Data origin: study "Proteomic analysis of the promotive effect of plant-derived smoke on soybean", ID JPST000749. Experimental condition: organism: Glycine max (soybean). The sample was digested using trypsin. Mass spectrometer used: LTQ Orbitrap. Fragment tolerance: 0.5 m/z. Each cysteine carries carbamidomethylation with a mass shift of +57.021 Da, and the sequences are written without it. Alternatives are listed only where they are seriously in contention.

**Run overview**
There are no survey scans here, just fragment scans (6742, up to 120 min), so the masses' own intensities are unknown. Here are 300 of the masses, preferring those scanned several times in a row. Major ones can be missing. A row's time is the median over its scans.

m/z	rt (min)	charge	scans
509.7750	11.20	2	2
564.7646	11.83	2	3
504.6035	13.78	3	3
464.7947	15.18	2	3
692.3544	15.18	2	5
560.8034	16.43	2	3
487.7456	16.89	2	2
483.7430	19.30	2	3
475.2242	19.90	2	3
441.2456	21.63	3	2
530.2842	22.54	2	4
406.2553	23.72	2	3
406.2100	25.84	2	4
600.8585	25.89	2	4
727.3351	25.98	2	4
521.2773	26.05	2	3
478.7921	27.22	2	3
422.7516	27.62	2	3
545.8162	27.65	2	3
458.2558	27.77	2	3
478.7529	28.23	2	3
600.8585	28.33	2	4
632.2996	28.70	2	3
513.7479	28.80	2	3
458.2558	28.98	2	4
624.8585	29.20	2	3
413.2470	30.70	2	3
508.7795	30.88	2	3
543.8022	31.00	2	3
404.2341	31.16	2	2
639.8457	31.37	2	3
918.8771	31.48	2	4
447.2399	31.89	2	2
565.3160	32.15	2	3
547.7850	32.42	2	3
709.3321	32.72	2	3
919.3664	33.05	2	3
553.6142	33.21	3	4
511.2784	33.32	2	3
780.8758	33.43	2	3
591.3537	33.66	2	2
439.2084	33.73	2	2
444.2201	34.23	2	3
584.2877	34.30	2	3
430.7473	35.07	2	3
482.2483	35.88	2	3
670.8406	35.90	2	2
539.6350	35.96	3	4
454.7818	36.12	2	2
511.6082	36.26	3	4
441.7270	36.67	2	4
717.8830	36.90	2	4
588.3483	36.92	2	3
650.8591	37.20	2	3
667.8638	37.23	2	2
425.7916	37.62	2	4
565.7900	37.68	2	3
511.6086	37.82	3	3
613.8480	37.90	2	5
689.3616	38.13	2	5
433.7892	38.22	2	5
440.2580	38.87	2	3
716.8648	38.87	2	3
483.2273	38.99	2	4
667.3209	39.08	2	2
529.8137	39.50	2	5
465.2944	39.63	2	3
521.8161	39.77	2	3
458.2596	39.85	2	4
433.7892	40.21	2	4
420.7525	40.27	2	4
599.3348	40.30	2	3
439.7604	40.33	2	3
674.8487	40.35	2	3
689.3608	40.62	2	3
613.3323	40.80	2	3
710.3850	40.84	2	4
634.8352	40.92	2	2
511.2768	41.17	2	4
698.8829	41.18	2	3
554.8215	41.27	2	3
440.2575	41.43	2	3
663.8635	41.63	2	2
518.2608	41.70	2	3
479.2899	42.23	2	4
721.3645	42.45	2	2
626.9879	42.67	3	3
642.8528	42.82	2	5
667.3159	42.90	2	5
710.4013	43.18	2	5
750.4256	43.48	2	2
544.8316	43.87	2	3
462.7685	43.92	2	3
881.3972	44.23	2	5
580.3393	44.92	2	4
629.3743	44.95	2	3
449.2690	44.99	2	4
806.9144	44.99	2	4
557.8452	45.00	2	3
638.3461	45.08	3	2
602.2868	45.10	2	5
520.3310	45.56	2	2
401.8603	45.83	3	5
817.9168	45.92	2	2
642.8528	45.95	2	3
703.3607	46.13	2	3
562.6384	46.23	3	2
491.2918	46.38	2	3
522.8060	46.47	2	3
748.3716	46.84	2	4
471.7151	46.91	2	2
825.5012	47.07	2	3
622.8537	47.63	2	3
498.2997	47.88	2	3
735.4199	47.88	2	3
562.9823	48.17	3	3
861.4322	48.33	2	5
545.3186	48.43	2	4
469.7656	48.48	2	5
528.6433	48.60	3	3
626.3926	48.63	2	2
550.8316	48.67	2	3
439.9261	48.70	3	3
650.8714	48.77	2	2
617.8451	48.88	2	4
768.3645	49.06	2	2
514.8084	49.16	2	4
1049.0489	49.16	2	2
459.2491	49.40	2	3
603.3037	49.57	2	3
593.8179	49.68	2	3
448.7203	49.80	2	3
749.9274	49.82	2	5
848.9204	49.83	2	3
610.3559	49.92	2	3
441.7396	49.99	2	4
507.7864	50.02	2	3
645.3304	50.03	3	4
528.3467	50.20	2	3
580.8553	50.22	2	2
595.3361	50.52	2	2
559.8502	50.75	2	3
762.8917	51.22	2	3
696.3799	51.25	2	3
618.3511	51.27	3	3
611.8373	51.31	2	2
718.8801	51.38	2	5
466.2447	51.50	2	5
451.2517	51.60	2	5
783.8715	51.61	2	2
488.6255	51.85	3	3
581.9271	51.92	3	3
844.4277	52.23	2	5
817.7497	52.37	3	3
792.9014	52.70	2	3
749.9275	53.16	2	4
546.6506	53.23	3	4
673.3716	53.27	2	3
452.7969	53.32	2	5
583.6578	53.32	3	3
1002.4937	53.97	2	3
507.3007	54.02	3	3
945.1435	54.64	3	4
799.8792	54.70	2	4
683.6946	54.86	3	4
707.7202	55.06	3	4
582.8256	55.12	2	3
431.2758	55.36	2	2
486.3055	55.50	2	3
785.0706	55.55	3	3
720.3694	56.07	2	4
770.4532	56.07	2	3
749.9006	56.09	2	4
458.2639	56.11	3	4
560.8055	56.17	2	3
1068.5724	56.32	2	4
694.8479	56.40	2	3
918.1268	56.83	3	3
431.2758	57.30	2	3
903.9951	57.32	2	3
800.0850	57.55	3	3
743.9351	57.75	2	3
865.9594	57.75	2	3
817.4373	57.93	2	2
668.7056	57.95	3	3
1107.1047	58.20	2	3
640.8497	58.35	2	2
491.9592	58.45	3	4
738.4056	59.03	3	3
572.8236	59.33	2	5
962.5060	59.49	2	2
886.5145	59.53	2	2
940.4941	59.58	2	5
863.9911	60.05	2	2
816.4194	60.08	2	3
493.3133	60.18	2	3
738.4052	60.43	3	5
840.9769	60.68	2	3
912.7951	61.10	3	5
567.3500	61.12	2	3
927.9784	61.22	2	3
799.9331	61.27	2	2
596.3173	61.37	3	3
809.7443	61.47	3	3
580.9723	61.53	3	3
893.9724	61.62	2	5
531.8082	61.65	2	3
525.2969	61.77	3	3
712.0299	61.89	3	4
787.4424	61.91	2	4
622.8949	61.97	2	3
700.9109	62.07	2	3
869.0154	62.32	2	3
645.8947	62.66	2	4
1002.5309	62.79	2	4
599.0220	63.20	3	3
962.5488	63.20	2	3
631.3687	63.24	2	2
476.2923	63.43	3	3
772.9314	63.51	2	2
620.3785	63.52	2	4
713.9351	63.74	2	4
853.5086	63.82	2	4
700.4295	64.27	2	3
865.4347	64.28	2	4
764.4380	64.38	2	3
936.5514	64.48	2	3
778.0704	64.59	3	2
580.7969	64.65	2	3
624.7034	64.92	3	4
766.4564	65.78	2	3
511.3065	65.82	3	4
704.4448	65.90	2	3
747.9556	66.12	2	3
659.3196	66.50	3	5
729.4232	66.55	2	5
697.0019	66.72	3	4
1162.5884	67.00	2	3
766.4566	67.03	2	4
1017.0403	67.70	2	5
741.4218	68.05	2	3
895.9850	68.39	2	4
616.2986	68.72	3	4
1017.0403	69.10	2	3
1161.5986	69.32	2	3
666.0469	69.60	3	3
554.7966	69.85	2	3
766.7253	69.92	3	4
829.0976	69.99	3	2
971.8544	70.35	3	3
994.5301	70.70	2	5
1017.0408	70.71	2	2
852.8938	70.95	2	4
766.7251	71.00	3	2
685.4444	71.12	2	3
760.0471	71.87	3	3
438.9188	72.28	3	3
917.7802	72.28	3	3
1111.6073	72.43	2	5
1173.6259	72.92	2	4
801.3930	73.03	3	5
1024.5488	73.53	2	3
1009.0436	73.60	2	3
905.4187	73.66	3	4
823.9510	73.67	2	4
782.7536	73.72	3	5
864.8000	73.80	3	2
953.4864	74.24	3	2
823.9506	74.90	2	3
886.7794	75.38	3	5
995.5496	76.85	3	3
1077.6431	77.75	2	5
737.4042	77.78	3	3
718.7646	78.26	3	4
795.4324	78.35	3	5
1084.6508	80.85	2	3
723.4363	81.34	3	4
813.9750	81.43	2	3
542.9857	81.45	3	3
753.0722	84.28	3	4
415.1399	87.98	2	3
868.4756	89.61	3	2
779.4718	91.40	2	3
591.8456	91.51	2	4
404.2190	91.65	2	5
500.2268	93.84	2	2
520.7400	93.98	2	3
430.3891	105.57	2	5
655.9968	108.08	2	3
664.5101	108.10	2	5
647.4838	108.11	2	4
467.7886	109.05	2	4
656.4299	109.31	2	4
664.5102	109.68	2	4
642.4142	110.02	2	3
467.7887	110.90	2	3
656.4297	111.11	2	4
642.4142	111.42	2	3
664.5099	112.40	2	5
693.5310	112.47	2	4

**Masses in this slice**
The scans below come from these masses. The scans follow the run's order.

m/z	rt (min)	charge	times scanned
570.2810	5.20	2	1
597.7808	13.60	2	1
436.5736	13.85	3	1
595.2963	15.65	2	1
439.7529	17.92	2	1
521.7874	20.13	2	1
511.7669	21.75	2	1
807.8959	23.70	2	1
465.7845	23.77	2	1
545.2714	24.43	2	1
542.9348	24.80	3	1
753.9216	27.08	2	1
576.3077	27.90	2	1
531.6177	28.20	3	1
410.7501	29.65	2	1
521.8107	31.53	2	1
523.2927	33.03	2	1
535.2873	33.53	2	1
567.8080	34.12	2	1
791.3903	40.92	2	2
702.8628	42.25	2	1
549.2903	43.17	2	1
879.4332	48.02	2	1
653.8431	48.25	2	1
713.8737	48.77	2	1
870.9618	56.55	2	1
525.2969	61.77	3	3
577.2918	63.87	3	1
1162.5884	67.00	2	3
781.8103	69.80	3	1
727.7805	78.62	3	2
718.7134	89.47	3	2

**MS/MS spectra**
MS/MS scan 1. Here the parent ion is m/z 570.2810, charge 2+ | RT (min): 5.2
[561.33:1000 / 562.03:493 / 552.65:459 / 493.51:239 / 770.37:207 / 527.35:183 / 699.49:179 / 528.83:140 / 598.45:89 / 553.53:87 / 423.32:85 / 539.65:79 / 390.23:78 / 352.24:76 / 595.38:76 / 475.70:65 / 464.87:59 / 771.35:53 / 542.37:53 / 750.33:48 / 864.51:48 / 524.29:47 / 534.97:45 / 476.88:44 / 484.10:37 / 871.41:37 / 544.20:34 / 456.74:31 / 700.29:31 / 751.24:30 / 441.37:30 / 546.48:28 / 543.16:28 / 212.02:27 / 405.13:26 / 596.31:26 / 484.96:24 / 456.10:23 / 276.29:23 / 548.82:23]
Call: GPGGTATAHNTR 99%
Explained peaks: 276.29 is y2; 390.23 is y3; 527.35 is y4; 598.45 is y5; 699.49 is y6; 770.37 is y7; 871.41 is y8; 464.87 is y9++; 493.51 is y10++; 441.37 is b6; 542.37 is b7; 750.33 is b9; 864.51 is b10; 352.24 is b5-H2O; 423.32 is b6-H2O; 524.29 is b7-H2O; 595.38 is b8-H2O; 561.33 is p-H2O++; 596.31 is b8-H2O 13C; 751.24 is b9 13C; 771.35 is y7 13C

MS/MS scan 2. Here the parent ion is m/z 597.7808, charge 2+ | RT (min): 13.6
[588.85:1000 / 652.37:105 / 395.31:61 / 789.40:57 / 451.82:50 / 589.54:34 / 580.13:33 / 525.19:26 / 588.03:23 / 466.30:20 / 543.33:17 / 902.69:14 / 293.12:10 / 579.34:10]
Call: EYIHGEQYR 99%
Explained peaks: 466.30 is y3; 652.37 is y5; 789.40 is y6; 395.31 is y6++; 451.82 is y7++; 293.12 is b2; 543.33 is b4; 525.19 is b4-H2O; 588.85 is p-H2O++; 589.54 is p-NH3++

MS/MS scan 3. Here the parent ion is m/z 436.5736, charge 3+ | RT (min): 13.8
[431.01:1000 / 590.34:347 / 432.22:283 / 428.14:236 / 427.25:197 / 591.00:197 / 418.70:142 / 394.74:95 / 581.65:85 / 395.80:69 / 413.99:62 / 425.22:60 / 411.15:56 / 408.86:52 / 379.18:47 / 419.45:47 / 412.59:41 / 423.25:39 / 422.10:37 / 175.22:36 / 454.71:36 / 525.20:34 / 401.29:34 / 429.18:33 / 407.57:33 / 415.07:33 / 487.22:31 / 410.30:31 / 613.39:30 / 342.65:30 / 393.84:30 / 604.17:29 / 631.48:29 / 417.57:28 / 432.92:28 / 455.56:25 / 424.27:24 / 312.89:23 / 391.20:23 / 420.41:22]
Call: KPSDQGAHINLK 99%
Explained peaks: 487.22 is y4; 590.34 is y11++; 428.14 is b4; 613.39 is b6; 581.65 is b11++ or y11-H2O++; 431.01 is p-H2O+++; 429.18 is b4 13C

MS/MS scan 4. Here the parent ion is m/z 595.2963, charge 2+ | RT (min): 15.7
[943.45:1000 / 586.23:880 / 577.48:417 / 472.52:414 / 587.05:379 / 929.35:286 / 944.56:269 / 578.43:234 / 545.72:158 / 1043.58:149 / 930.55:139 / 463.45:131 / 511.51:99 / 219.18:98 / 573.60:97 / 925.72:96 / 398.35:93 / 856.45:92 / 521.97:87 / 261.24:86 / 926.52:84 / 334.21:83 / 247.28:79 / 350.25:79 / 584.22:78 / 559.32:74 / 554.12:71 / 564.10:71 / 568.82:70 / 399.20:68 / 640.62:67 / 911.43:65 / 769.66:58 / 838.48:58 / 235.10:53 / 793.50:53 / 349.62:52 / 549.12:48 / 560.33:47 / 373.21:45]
Call: VFSSEELHNK 99%
Explained peaks: 261.24 is y2; 398.35 is y3; 511.51 is y4; 640.62 is y5; 769.66 is y6; 856.45 is y7; 943.45 is y8; 472.52 is y8++; 545.72 is y9++; 247.28 is b2; 334.21 is b3; 929.35 is b8; 1043.58 is b9; 838.48 is y7-H2O; 463.45 is y8-H2O++; 911.43 is b8-H2O; 219.18 is a2; 586.23 is p-H2O++; 930.55 is b8 13C; 944.56 is y8 13C

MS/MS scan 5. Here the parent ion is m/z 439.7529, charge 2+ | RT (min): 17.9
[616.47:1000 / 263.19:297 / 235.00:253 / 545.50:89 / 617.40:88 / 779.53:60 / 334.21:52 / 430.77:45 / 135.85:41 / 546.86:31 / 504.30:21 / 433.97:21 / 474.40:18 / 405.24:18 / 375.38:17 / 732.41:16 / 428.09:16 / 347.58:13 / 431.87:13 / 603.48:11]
Call: VYAAVVEK 99%
Explained peaks: 375.38 is y3; 545.50 is y5; 616.47 is y6; 779.53 is y7; 263.19 is b2; 334.21 is b3; 405.24 is b4; 504.30 is b5; 603.48 is b6; 732.41 is b7; 235.00 is a2; 430.77 is p-H2O++; 617.40 is y6 13C

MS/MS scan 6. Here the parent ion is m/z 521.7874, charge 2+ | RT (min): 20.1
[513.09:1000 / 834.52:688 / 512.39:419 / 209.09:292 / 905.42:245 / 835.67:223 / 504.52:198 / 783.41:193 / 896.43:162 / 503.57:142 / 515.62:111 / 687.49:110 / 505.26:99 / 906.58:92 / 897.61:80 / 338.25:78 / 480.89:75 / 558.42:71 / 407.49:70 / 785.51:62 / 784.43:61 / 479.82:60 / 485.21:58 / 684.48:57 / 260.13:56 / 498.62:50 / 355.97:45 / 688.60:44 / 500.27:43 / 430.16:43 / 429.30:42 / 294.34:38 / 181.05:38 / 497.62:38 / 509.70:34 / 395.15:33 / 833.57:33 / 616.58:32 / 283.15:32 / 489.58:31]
Call: HAFEQAVIK 99%
Explained peaks: 260.13 is y2; 558.42 is y5; 687.49 is y6; 834.52 is y7; 905.42 is y8; 209.09 is b2; 485.21 is b4; 783.41 is b7; 896.43 is b8; 338.25 is b3-H2O; 181.05 is a2; 513.09 is p-H2O++; 688.60 is y6 13C; 784.43 is b7 13C; 835.67 is y7 13C; 897.61 is b8 13C; 906.58 is y8 13C

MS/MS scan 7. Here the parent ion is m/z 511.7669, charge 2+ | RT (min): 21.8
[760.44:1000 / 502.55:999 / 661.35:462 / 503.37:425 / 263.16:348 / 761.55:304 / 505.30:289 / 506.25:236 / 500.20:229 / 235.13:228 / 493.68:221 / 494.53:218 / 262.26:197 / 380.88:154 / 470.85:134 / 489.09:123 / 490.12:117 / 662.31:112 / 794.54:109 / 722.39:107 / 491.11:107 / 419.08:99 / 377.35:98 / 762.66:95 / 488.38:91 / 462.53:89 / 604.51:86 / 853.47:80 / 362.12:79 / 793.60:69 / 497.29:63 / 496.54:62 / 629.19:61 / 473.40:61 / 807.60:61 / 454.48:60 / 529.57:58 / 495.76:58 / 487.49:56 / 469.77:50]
Call: VYVGNLDSR 99%
Explained peaks: 262.26 is y2; 377.35 is y3; 604.51 is y5; 661.35 is y6; 760.44 is y7; 380.88 is y7++; 462.53 is y8++; 263.16 is b2; 362.12 is b3; 419.08 is b4; 473.40 is y4-NH3; 629.19 is b6-NH3; 235.13 is a2; 502.55 is p-H2O++; 662.31 is y6 13C; 761.55 is y7 13C

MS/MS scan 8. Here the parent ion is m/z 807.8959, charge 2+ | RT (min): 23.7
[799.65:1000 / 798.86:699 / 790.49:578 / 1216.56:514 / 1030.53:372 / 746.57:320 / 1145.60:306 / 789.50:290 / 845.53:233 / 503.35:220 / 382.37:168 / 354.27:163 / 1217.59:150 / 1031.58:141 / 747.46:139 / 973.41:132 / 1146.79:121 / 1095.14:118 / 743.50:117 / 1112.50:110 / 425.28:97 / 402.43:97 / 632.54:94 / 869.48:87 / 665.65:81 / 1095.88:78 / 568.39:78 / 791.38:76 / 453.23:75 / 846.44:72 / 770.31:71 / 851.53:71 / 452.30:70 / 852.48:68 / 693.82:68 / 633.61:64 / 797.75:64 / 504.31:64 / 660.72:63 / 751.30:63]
Call: GGNGIADGQVNETNLR 99%
Explained peaks: 402.43 is y3; 503.35 is y4; 632.54 is y5; 746.57 is y6; 845.53 is y7; 973.41 is y8; 1030.53 is y9; 1145.60 is y10; 1216.56 is y11; 665.65 is y12++; 693.82 is y13++; 770.31 is b9; 869.48 is b10; 1112.50 is b12; 382.37 is b5-NH3; 452.30 is b6-H2O; 453.23 is b6-NH3; 568.39 is b7-NH3; 851.53 is b10-H2O; 798.86 is p-H2O++; 504.31 is y4 13C; 747.46 is y6 13C; 846.44 is y7 13C; 1031.58 is y9 13C; 1146.79 is y10 13C; 1217.59 is y11 13C

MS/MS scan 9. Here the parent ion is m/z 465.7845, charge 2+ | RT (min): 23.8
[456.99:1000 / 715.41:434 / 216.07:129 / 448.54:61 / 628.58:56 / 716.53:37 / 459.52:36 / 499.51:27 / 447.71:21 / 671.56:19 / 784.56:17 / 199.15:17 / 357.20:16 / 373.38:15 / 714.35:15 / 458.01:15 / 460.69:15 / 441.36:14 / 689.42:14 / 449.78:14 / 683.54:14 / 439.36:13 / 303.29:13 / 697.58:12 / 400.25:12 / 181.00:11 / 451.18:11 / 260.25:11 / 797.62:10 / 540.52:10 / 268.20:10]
Call: SQSGVVIIK 99%
Explained peaks: 628.58 is y6; 715.41 is y7; 216.07 is b2; 459.52 is b5; 456.99 is p-H2O++; 460.69 is b5 13C; 716.53 is y7 13C

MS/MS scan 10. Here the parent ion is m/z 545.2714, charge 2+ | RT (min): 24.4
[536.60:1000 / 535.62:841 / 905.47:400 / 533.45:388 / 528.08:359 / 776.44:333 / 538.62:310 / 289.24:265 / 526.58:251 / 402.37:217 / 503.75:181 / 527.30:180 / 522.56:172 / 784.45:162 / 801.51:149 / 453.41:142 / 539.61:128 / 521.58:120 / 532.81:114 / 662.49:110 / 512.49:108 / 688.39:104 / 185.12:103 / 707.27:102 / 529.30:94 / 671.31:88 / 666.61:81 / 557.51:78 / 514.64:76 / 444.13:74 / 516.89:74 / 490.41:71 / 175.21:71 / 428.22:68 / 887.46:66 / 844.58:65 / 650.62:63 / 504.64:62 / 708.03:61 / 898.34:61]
Call: ALENEMLNR 99%
Explained peaks: 175.21 is y1; 289.24 is y2; 402.37 is y3; 533.45 is y4; 662.49 is y5; 776.44 is y6; 905.47 is y7; 453.41 is y7++; 185.12 is b2; 428.22 is b4; 557.51 is b5; 688.39 is b6; 801.51 is b7; 887.46 is y7-H2O; 671.31 is b6-NH3; 784.45 is b7-NH3; 898.34 is b8-NH3; 536.60 is p-H2O++

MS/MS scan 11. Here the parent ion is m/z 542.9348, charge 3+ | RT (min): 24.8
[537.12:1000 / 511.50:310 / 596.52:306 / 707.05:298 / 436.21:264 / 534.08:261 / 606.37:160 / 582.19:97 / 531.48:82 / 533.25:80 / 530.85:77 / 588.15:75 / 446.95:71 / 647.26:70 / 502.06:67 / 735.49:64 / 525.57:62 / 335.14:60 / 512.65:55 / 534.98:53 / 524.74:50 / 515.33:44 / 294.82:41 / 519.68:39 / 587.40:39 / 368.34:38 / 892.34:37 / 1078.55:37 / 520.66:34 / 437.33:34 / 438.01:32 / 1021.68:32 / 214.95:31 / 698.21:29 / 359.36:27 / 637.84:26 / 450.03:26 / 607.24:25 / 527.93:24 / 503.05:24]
Call: TLLHPNSEEGLTCR 99%
Explained peaks: 335.14 is y2; 436.21 is y3; 606.37 is y5; 735.49 is y6; 368.34 is y6++; 533.25 is y9++; 582.19 is y10++; 707.05 is y12++; 892.34 is b8; 446.95 is b8++; 1021.68 is b9; 511.50 is b9++; 1078.55 is b10; 596.52 is b11++; 537.12 is p-H2O+++; 437.33 is y3 13C; 607.24 is y5 13C

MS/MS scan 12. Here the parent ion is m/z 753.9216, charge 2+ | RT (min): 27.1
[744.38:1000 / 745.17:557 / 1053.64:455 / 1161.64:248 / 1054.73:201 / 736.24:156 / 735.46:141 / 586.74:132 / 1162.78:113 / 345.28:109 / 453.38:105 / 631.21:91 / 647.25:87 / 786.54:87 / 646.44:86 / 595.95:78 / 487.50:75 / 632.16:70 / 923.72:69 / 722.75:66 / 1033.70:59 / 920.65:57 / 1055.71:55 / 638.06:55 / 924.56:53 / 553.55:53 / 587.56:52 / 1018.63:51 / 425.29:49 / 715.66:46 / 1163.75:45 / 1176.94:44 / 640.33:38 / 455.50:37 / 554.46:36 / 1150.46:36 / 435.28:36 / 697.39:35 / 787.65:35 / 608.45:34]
Call: ITTHPLQELQPTK at M+1 99%
Explained peaks: 345.28 is y3; 715.66 is y6; 1053.64 is y9; 595.95 is y10++; 646.44 is y11++; 453.38 is b4; 920.65 is b8; 1033.70 is b9; 1161.64 is b10; 455.50 is y4-H2O; 435.28 is b4-H2O; 425.29 is a4; 586.74 is y5 or y10-H2O++; 744.38 is p-H2O++; 1054.73 is y9 13C; 1162.78 is b10 13C

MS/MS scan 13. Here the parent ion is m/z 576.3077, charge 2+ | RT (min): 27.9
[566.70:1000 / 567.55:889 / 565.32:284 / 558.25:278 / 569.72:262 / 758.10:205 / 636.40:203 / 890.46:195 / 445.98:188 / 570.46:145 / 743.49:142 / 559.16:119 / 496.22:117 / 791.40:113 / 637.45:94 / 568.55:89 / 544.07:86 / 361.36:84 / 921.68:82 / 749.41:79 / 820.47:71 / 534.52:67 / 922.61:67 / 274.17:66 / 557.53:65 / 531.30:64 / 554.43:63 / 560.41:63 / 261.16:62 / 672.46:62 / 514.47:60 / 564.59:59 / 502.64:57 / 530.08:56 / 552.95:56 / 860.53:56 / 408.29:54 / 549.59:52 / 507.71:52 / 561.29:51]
Call: FIM(ox)ANGNLVR at M+1 99%
Explained peaks: 274.17 is y2; 558.25 is y5; 672.46 is y6; 743.49 is y7; 890.46 is y8; 445.98 is y8++; 261.16 is b2; 408.29 is b3; 860.53 is b8-NH3; 565.32 is a5; 566.70 is p-H2O++; 559.16 is y5 13C

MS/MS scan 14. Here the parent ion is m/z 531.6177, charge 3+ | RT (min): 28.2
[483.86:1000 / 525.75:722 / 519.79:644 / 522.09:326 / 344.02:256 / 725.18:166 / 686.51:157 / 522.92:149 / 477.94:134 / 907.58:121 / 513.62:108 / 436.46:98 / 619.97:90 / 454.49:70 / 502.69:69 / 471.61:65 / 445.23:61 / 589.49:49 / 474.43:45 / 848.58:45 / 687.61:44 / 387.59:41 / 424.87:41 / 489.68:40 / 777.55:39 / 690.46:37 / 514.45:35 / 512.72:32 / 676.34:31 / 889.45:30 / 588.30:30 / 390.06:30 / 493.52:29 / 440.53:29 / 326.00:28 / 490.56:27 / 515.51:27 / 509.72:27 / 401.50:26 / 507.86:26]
Call: SGPISHGPSSPSTLLR 99%
Explained peaks: 401.50 is y3; 589.49 is y5; 686.51 is y6; 344.02 is y6++; 507.86 is y10++; 619.97 is y12++; 725.18 is y14++; 483.86 is y14+++; 907.58 is b10; 454.49 is b10++; 477.94 is y14-H2O+++; 525.75 is p-H2O+++; 687.61 is y6 13C

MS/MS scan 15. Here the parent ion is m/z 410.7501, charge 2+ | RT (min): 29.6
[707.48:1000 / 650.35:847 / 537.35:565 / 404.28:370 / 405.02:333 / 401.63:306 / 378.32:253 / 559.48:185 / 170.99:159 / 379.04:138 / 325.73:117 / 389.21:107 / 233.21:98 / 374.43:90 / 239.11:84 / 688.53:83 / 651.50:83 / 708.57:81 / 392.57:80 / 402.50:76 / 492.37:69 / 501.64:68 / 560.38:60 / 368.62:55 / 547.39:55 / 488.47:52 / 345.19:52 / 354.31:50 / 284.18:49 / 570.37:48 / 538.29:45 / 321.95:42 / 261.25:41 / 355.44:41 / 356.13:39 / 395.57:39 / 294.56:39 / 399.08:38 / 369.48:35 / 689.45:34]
Call: LGIFKDK 55%; alternatively something unlisted 45%
Explained peaks: 537.35 is y4; 650.35 is y5; 325.73 is y5++; 707.48 is y6; 354.31 is y6++; 170.99 is b2; 284.18 is b3; 559.48 is b5; 401.63 is p-H2O++; 538.29 is y4 13C; 560.38 is b5 13C; 651.50 is y5 13C; 708.57 is y6 13C

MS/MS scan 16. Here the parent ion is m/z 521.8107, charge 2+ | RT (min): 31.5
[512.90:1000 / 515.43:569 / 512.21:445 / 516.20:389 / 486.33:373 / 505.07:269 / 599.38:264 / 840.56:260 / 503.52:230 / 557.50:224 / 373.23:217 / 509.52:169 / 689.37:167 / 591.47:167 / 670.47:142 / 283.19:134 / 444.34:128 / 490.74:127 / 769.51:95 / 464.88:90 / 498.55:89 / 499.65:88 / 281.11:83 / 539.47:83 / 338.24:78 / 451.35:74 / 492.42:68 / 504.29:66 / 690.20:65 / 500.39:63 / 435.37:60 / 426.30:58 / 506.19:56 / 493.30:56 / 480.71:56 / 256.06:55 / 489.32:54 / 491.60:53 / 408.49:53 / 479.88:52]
Call: TTAGILLPEK 99%
Explained peaks: 373.23 is y3; 486.33 is y4; 599.38 is y5; 769.51 is y7; 840.56 is y8; 444.34 is b5; 557.50 is b6; 670.47 is b7; 256.06 is b3-H2O; 426.30 is b5-H2O; 512.90 is p-H2O++

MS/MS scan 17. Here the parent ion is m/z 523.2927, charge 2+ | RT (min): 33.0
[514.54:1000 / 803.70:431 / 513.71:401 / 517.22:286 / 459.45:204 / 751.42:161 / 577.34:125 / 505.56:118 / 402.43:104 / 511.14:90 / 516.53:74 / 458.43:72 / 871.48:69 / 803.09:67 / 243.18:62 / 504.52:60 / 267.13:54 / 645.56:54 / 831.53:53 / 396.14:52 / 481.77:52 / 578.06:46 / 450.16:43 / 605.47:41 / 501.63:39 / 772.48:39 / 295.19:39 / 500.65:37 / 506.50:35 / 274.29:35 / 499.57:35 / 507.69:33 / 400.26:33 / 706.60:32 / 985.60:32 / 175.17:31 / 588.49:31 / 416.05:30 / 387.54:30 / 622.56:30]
Call: AGNPTFALVR 99%
Explained peaks: 175.17 is y1; 274.29 is y2; 458.43 is y4; 605.47 is y5; 706.60 is y6; 803.70 is y7; 402.43 is y7++; 459.45 is y8++; 243.18 is b3; 772.48 is b8; 871.48 is b9; 514.54 is p-H2O++

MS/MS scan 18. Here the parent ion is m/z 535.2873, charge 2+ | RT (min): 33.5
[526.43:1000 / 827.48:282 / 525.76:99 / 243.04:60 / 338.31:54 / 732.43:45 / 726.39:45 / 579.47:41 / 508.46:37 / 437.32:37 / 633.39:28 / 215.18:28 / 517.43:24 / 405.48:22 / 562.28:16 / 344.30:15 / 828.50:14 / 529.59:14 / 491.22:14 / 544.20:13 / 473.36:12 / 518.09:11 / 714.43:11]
Call: LETFAAVYR 99%
Explained peaks: 338.31 is y2; 437.32 is y3; 508.46 is y4; 579.47 is y5; 726.39 is y6; 827.48 is y7; 243.04 is b2; 633.39 is b6; 732.43 is b7; 405.48 is y7-H2O++; 714.43 is b7-H2O; 215.18 is a2; 526.43 is p-H2O++; 828.50 is y7 13C

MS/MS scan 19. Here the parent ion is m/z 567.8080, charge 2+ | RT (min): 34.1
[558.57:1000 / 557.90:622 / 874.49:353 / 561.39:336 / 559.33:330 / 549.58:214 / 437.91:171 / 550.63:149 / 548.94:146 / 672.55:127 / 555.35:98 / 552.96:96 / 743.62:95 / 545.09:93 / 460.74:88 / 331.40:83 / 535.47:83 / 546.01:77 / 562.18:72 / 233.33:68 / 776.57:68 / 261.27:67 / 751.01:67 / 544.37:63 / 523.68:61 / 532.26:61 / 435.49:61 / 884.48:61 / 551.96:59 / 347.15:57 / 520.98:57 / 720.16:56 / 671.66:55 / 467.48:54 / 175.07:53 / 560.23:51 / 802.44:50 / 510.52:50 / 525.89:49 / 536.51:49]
Call: FIMANGNLVR 99%
Explained peaks: 175.07 is y1; 558.57 is y5; 672.55 is y6; 743.62 is y7; 874.49 is y8; 437.91 is y8++; 261.27 is b2; 233.33 is a2; 435.49 is a4

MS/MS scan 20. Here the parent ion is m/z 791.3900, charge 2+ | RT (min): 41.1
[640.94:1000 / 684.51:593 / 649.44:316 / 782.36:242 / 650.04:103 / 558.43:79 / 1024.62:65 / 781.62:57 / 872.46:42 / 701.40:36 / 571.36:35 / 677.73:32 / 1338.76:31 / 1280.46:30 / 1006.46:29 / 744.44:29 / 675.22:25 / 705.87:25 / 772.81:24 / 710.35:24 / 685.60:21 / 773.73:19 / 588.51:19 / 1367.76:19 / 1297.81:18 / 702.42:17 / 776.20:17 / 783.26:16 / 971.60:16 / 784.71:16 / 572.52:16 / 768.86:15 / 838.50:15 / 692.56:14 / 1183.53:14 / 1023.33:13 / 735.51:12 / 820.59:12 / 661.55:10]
Call: TLSPPDVQWPGCPK 99%
Explained peaks: 558.43 is y5; 744.44 is y6; 872.46 is y7; 640.94 is y11++; 684.51 is y12++; 710.35 is b7; 838.50 is b8; 1024.62 is b9; 1338.76 is b12; 1006.46 is b9-H2O; 782.36 is p-H2O++

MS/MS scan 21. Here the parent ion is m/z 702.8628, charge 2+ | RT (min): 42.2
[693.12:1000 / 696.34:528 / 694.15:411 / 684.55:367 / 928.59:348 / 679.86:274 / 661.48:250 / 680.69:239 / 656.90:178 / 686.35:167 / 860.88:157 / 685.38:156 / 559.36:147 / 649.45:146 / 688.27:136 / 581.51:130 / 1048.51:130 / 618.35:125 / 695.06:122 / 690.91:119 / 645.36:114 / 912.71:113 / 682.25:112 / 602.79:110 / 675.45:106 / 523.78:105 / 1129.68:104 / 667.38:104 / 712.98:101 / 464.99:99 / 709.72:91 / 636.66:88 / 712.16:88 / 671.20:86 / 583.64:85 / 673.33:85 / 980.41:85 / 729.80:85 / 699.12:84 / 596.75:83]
Call: SIEM(ox)PGLLWGASK 90%
Explained peaks: 661.48 is y6; 928.59 is y9; 464.99 is y9++; 602.79 is y11++

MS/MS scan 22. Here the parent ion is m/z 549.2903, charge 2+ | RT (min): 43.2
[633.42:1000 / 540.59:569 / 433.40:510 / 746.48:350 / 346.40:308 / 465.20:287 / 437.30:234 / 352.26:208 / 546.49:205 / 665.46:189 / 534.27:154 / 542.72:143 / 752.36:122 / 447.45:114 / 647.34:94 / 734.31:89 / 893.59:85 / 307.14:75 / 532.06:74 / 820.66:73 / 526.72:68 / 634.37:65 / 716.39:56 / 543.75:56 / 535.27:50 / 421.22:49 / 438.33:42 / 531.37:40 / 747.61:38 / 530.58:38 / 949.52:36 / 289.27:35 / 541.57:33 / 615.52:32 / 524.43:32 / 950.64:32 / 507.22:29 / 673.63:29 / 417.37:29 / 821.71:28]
Call: FGFISLSGNR 99%
Explained peaks: 289.27 is y2; 346.40 is y3; 433.40 is y4; 546.49 is y5; 633.42 is y6; 746.48 is y7; 893.59 is y8; 352.26 is b3; 465.20 is b4; 665.46 is b6; 752.36 is b7; 615.52 is y6-H2O; 534.27 is b5-H2O; 647.34 is b6-H2O; 734.31 is b7-H2O; 437.30 is a4; 524.43 is a5; 447.45 is b4-H2O or y8++; 540.59 is p-H2O++; 535.27 is b5-H2O 13C; 634.37 is y6 13C; 747.61 is y7 13C

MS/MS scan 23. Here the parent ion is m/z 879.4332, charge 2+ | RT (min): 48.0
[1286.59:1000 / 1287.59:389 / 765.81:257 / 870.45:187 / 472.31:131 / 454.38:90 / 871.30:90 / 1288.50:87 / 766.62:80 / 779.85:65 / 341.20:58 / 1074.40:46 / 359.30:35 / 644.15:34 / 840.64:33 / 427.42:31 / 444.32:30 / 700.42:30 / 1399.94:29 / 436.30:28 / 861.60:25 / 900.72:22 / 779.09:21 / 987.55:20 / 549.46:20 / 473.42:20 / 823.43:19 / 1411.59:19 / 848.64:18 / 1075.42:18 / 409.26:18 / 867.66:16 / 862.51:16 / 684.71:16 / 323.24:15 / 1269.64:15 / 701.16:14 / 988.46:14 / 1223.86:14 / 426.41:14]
Call: ISGTIPDSFGSFSDSLK 99%
Explained peaks: 549.46 is y5; 840.64 is y8; 987.55 is y9; 1074.40 is y10; 1286.59 is y12; 644.15 is y12++; 1399.94 is y13; 700.42 is y13++; 779.85 is y15++; 359.30 is b4; 472.31 is b5; 341.20 is b4-H2O; 454.38 is b5-H2O; 900.72 is b9-H2O; 870.45 is p-H2O++; 473.42 is b5 13C; 988.46 is y9 13C; 1075.42 is y10 13C; 1287.59 is y12 13C

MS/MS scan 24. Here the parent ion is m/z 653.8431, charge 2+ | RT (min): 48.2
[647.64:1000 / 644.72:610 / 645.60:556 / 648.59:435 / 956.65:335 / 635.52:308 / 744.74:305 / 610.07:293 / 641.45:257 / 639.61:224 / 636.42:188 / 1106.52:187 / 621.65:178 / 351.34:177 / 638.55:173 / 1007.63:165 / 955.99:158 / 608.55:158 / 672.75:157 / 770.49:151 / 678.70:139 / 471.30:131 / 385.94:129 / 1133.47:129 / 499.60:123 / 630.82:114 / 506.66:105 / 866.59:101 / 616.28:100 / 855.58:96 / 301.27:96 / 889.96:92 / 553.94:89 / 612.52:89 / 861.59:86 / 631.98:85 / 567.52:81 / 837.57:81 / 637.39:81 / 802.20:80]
Call: SLNGDVIAWGFK 40%; alternatively something unlisted 60%
Explained peaks: 351.34 is y3; 608.55 is y5; 1106.52 is y10; 553.94 is y10++; 770.49 is b8; 956.65 is b9; 644.72 is p-H2O++

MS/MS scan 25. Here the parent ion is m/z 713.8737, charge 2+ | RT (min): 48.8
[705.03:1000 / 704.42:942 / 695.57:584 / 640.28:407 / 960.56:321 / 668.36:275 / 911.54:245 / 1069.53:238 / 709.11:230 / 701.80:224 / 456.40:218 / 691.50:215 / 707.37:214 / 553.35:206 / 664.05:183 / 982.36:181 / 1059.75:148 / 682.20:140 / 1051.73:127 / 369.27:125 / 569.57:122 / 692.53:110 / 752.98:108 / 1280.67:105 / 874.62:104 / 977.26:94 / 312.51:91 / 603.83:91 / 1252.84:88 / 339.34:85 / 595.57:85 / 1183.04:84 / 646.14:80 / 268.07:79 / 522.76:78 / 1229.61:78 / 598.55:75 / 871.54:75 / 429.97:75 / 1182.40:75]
Call: FPLSASSALFMQK 99%
Explained peaks: 553.35 is y4; 369.27 is y6++; 911.54 is y8; 456.40 is y8++; 1069.53 is y10; 640.28 is y12++; 874.62 is b9; 1280.67 is b12; 705.03 is p-H2O++

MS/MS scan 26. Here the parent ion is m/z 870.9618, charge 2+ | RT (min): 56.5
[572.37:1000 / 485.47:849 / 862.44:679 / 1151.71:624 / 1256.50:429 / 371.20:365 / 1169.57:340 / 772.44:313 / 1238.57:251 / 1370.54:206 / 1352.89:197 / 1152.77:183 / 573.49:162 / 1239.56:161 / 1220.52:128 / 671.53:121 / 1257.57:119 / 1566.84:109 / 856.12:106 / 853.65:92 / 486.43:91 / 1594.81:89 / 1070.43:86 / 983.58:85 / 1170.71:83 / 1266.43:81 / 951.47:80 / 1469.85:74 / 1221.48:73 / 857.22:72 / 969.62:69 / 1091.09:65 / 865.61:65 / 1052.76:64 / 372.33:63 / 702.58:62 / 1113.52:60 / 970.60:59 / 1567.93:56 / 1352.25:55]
Call: YYTISDLLTVSNPVR 99%
Explained peaks: 371.20 is y3; 485.47 is y4; 572.37 is y5; 671.53 is y6; 772.44 is y7; 1113.52 is y10; 856.12 is b7; 969.62 is b8; 1070.43 is b9; 1169.57 is b10; 1256.50 is b11; 1370.54 is b12; 1566.84 is b14; 951.47 is b8-H2O; 1151.71 is b10-H2O; 1238.57 is b11-H2O; 372.33 is y3 13C; 486.43 is y4 13C; 573.49 is y5 13C; 857.22 is b7 13C; 1152.77 is b10-H2O 13C; 1170.71 is b10 13C; 1239.56 is b11-H2O 13C; 1257.57 is b11 13C; 1567.93 is b14 13C

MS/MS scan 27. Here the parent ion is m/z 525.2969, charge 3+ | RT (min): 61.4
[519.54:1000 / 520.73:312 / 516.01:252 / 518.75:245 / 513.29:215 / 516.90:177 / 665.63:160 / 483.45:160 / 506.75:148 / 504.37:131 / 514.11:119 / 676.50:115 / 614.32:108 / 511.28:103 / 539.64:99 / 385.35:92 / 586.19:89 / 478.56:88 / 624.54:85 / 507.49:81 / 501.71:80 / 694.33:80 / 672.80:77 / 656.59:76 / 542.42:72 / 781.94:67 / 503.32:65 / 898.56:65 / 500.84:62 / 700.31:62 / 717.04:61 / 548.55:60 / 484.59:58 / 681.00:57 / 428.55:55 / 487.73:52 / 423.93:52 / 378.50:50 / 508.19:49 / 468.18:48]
Call: IMLAIADGLGSFPIR 90%
Explained peaks: 385.35 is y3; 676.50 is y6; 423.93 is y8++; 665.63 is y13++; 542.42 is b5; 898.56 is b9; 478.56 is b10++; 519.54 is p-H2O+++

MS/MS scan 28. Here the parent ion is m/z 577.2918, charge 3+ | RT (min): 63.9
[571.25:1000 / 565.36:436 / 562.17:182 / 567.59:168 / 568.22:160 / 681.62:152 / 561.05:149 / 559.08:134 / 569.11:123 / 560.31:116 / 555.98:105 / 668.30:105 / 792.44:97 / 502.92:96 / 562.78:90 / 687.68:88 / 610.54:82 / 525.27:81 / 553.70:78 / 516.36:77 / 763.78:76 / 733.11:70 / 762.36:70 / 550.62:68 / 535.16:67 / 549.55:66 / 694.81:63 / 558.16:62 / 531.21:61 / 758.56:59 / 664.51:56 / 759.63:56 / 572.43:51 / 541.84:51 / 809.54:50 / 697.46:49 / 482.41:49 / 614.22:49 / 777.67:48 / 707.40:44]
Call: PMTVFWSSLAQSFTK 80%; alternatively something unlisted 20%
Explained peaks: 482.41 is y4; 610.54 is y5; 681.62 is y6; 561.05 is b10++; 792.44 is b14++

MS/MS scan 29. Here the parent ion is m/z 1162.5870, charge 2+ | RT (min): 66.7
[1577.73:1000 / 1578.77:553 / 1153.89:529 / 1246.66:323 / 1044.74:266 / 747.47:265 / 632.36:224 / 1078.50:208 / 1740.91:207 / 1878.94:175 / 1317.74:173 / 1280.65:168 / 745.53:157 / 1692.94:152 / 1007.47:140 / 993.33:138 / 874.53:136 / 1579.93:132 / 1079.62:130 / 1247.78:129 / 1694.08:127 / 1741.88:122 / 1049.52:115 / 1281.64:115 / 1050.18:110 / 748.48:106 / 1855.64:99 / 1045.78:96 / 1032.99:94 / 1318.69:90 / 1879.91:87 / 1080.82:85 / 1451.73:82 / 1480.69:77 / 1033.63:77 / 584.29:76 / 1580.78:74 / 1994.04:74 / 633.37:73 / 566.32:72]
Call: LLIEDYPYASDGLEIWDAIK 99%
Explained peaks: 632.36 is y5; 745.53 is y6; 874.53 is y7; 1044.74 is y9; 1246.66 is y11; 1317.74 is y12; 1480.69 is y13; 1577.73 is y14; 1740.91 is y15; 993.33 is y17++; 1049.52 is y18++; 584.29 is b5; 747.47 is b6; 1007.47 is b8; 1078.50 is b9; 1280.65 is b11; 1692.94 is b15; 1878.94 is b16; 1994.04 is b17; 566.32 is b5-H2O; 1153.89 is p-H2O++; 633.37 is y5 13C; 748.48 is b6 13C; 1045.78 is y9 13C; 1079.62 is b9 13C; 1247.78 is y11 13C; 1281.64 is b11 13C; 1318.69 is y12 13C; 1578.77 is y14 13C; 1694.08 is b15 13C; 1741.88 is y15 13C; 1879.91 is b16 13C

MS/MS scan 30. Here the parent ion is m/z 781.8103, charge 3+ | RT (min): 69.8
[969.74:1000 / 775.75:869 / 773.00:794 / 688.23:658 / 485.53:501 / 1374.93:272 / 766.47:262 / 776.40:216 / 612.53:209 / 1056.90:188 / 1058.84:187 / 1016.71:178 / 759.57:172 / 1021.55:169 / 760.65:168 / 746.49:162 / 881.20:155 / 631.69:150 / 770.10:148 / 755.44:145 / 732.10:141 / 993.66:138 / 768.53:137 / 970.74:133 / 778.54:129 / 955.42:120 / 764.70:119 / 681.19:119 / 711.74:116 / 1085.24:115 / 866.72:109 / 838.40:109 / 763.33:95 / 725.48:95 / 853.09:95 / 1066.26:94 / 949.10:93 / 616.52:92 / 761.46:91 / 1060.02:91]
Call: LVTVGLPNKPLELPIFPLVAGR 99%
Explained peaks: 612.53 is y6; 759.57 is y7; 969.74 is y9; 485.53 is y9++; 711.74 is y13++; 775.75 is y14++; 881.20 is y16++; 1066.26 is y20++; 631.69 is b12++; 1374.93 is b13; 688.23 is b13++; 866.72 is b16++; 1021.55 is b19++; 1056.90 is b20++; 1085.24 is b21++; 970.74 is y9 13C

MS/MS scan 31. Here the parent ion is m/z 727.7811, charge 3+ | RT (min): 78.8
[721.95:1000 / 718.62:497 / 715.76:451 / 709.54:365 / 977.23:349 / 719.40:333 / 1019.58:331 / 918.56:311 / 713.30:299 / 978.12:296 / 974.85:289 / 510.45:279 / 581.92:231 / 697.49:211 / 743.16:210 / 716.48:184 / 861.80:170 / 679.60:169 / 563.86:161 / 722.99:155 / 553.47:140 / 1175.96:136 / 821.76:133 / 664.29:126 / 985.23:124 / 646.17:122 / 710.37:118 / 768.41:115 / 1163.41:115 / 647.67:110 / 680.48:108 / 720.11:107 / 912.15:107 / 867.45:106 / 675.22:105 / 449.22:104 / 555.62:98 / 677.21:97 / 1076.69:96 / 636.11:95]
Call: VLGINTVPVLVGPVSYLLLSK 90%
Explained peaks: 1019.58 is y9; 510.45 is y9++; 1076.69 is y10; 743.16 is y14++; 985.23 is y19++; 697.49 is b7; 553.47 is b11++; 581.92 is b12++; 861.80 is b17++; 974.85 is b19++; 636.11 is y12-H2O++; 721.95 is p-H2O+++

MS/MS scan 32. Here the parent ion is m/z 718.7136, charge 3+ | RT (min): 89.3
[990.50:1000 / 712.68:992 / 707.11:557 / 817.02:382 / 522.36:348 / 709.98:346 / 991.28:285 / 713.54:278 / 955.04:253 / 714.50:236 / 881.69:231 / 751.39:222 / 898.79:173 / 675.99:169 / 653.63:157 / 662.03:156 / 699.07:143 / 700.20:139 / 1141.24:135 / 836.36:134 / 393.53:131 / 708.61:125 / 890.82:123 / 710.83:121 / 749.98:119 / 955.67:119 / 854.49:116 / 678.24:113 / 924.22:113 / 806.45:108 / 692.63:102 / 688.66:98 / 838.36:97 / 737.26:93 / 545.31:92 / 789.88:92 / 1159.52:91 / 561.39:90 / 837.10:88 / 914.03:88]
Call: LNYTEAVALIATQIMEFAR 90%
Explained peaks: 393.53 is y3; 522.36 is y4; 653.63 is y5; 692.63 is b6; 817.02 is b15++; 881.69 is b16++; 990.50 is b18++

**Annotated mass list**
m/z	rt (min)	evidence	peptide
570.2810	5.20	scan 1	GPGGTATAHNTR
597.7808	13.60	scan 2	EYIHGEQYR
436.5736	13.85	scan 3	KPSDQGAHINLK
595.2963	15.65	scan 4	VFSSEELHNK
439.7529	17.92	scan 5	VYAAVVEK
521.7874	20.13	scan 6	HAFEQAVIK
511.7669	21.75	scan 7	VYVGNLDSR
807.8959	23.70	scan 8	GGNGIADGQVNETNLR
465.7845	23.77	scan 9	SQSGVVIIK
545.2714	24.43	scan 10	ALENEMLNR
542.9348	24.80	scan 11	TLLHPNSEEGLTCR
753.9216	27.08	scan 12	ITTHPLQELQPTK at M+1
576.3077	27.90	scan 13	FIM(ox)ANGNLVR at M+1
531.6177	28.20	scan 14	SGPISHGPSSPSTLLR
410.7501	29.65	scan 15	LGIFKDK (uncertain)
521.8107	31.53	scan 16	TTAGILLPEK
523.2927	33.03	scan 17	AGNPTFALVR
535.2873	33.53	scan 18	LETFAAVYR
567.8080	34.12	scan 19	FIMANGNLVR
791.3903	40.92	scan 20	TLSPPDVQWPGCPK
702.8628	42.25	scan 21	SIEM(ox)PGLLWGASK
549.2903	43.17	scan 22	FGFISLSGNR
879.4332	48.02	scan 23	ISGTIPDSFGSFSDSLK
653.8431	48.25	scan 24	SLNGDVIAWGFK (only a guess)
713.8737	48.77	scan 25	FPLSASSALFMQK
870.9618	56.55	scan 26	YYTISDLLTVSNPVR
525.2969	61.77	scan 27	IMLAIADGLGSFPIR
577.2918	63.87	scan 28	PMTVFWSSLAQSFTK (uncertain)
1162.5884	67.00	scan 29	LLIEDYPYASDGLEIWDAIK
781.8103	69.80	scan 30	LVTVGLPNKPLELPIFPLVAGR
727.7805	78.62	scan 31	VLGINTVPVLVGPVSYLLLSK
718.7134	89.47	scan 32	LNYTEAVALIATQIMEFAR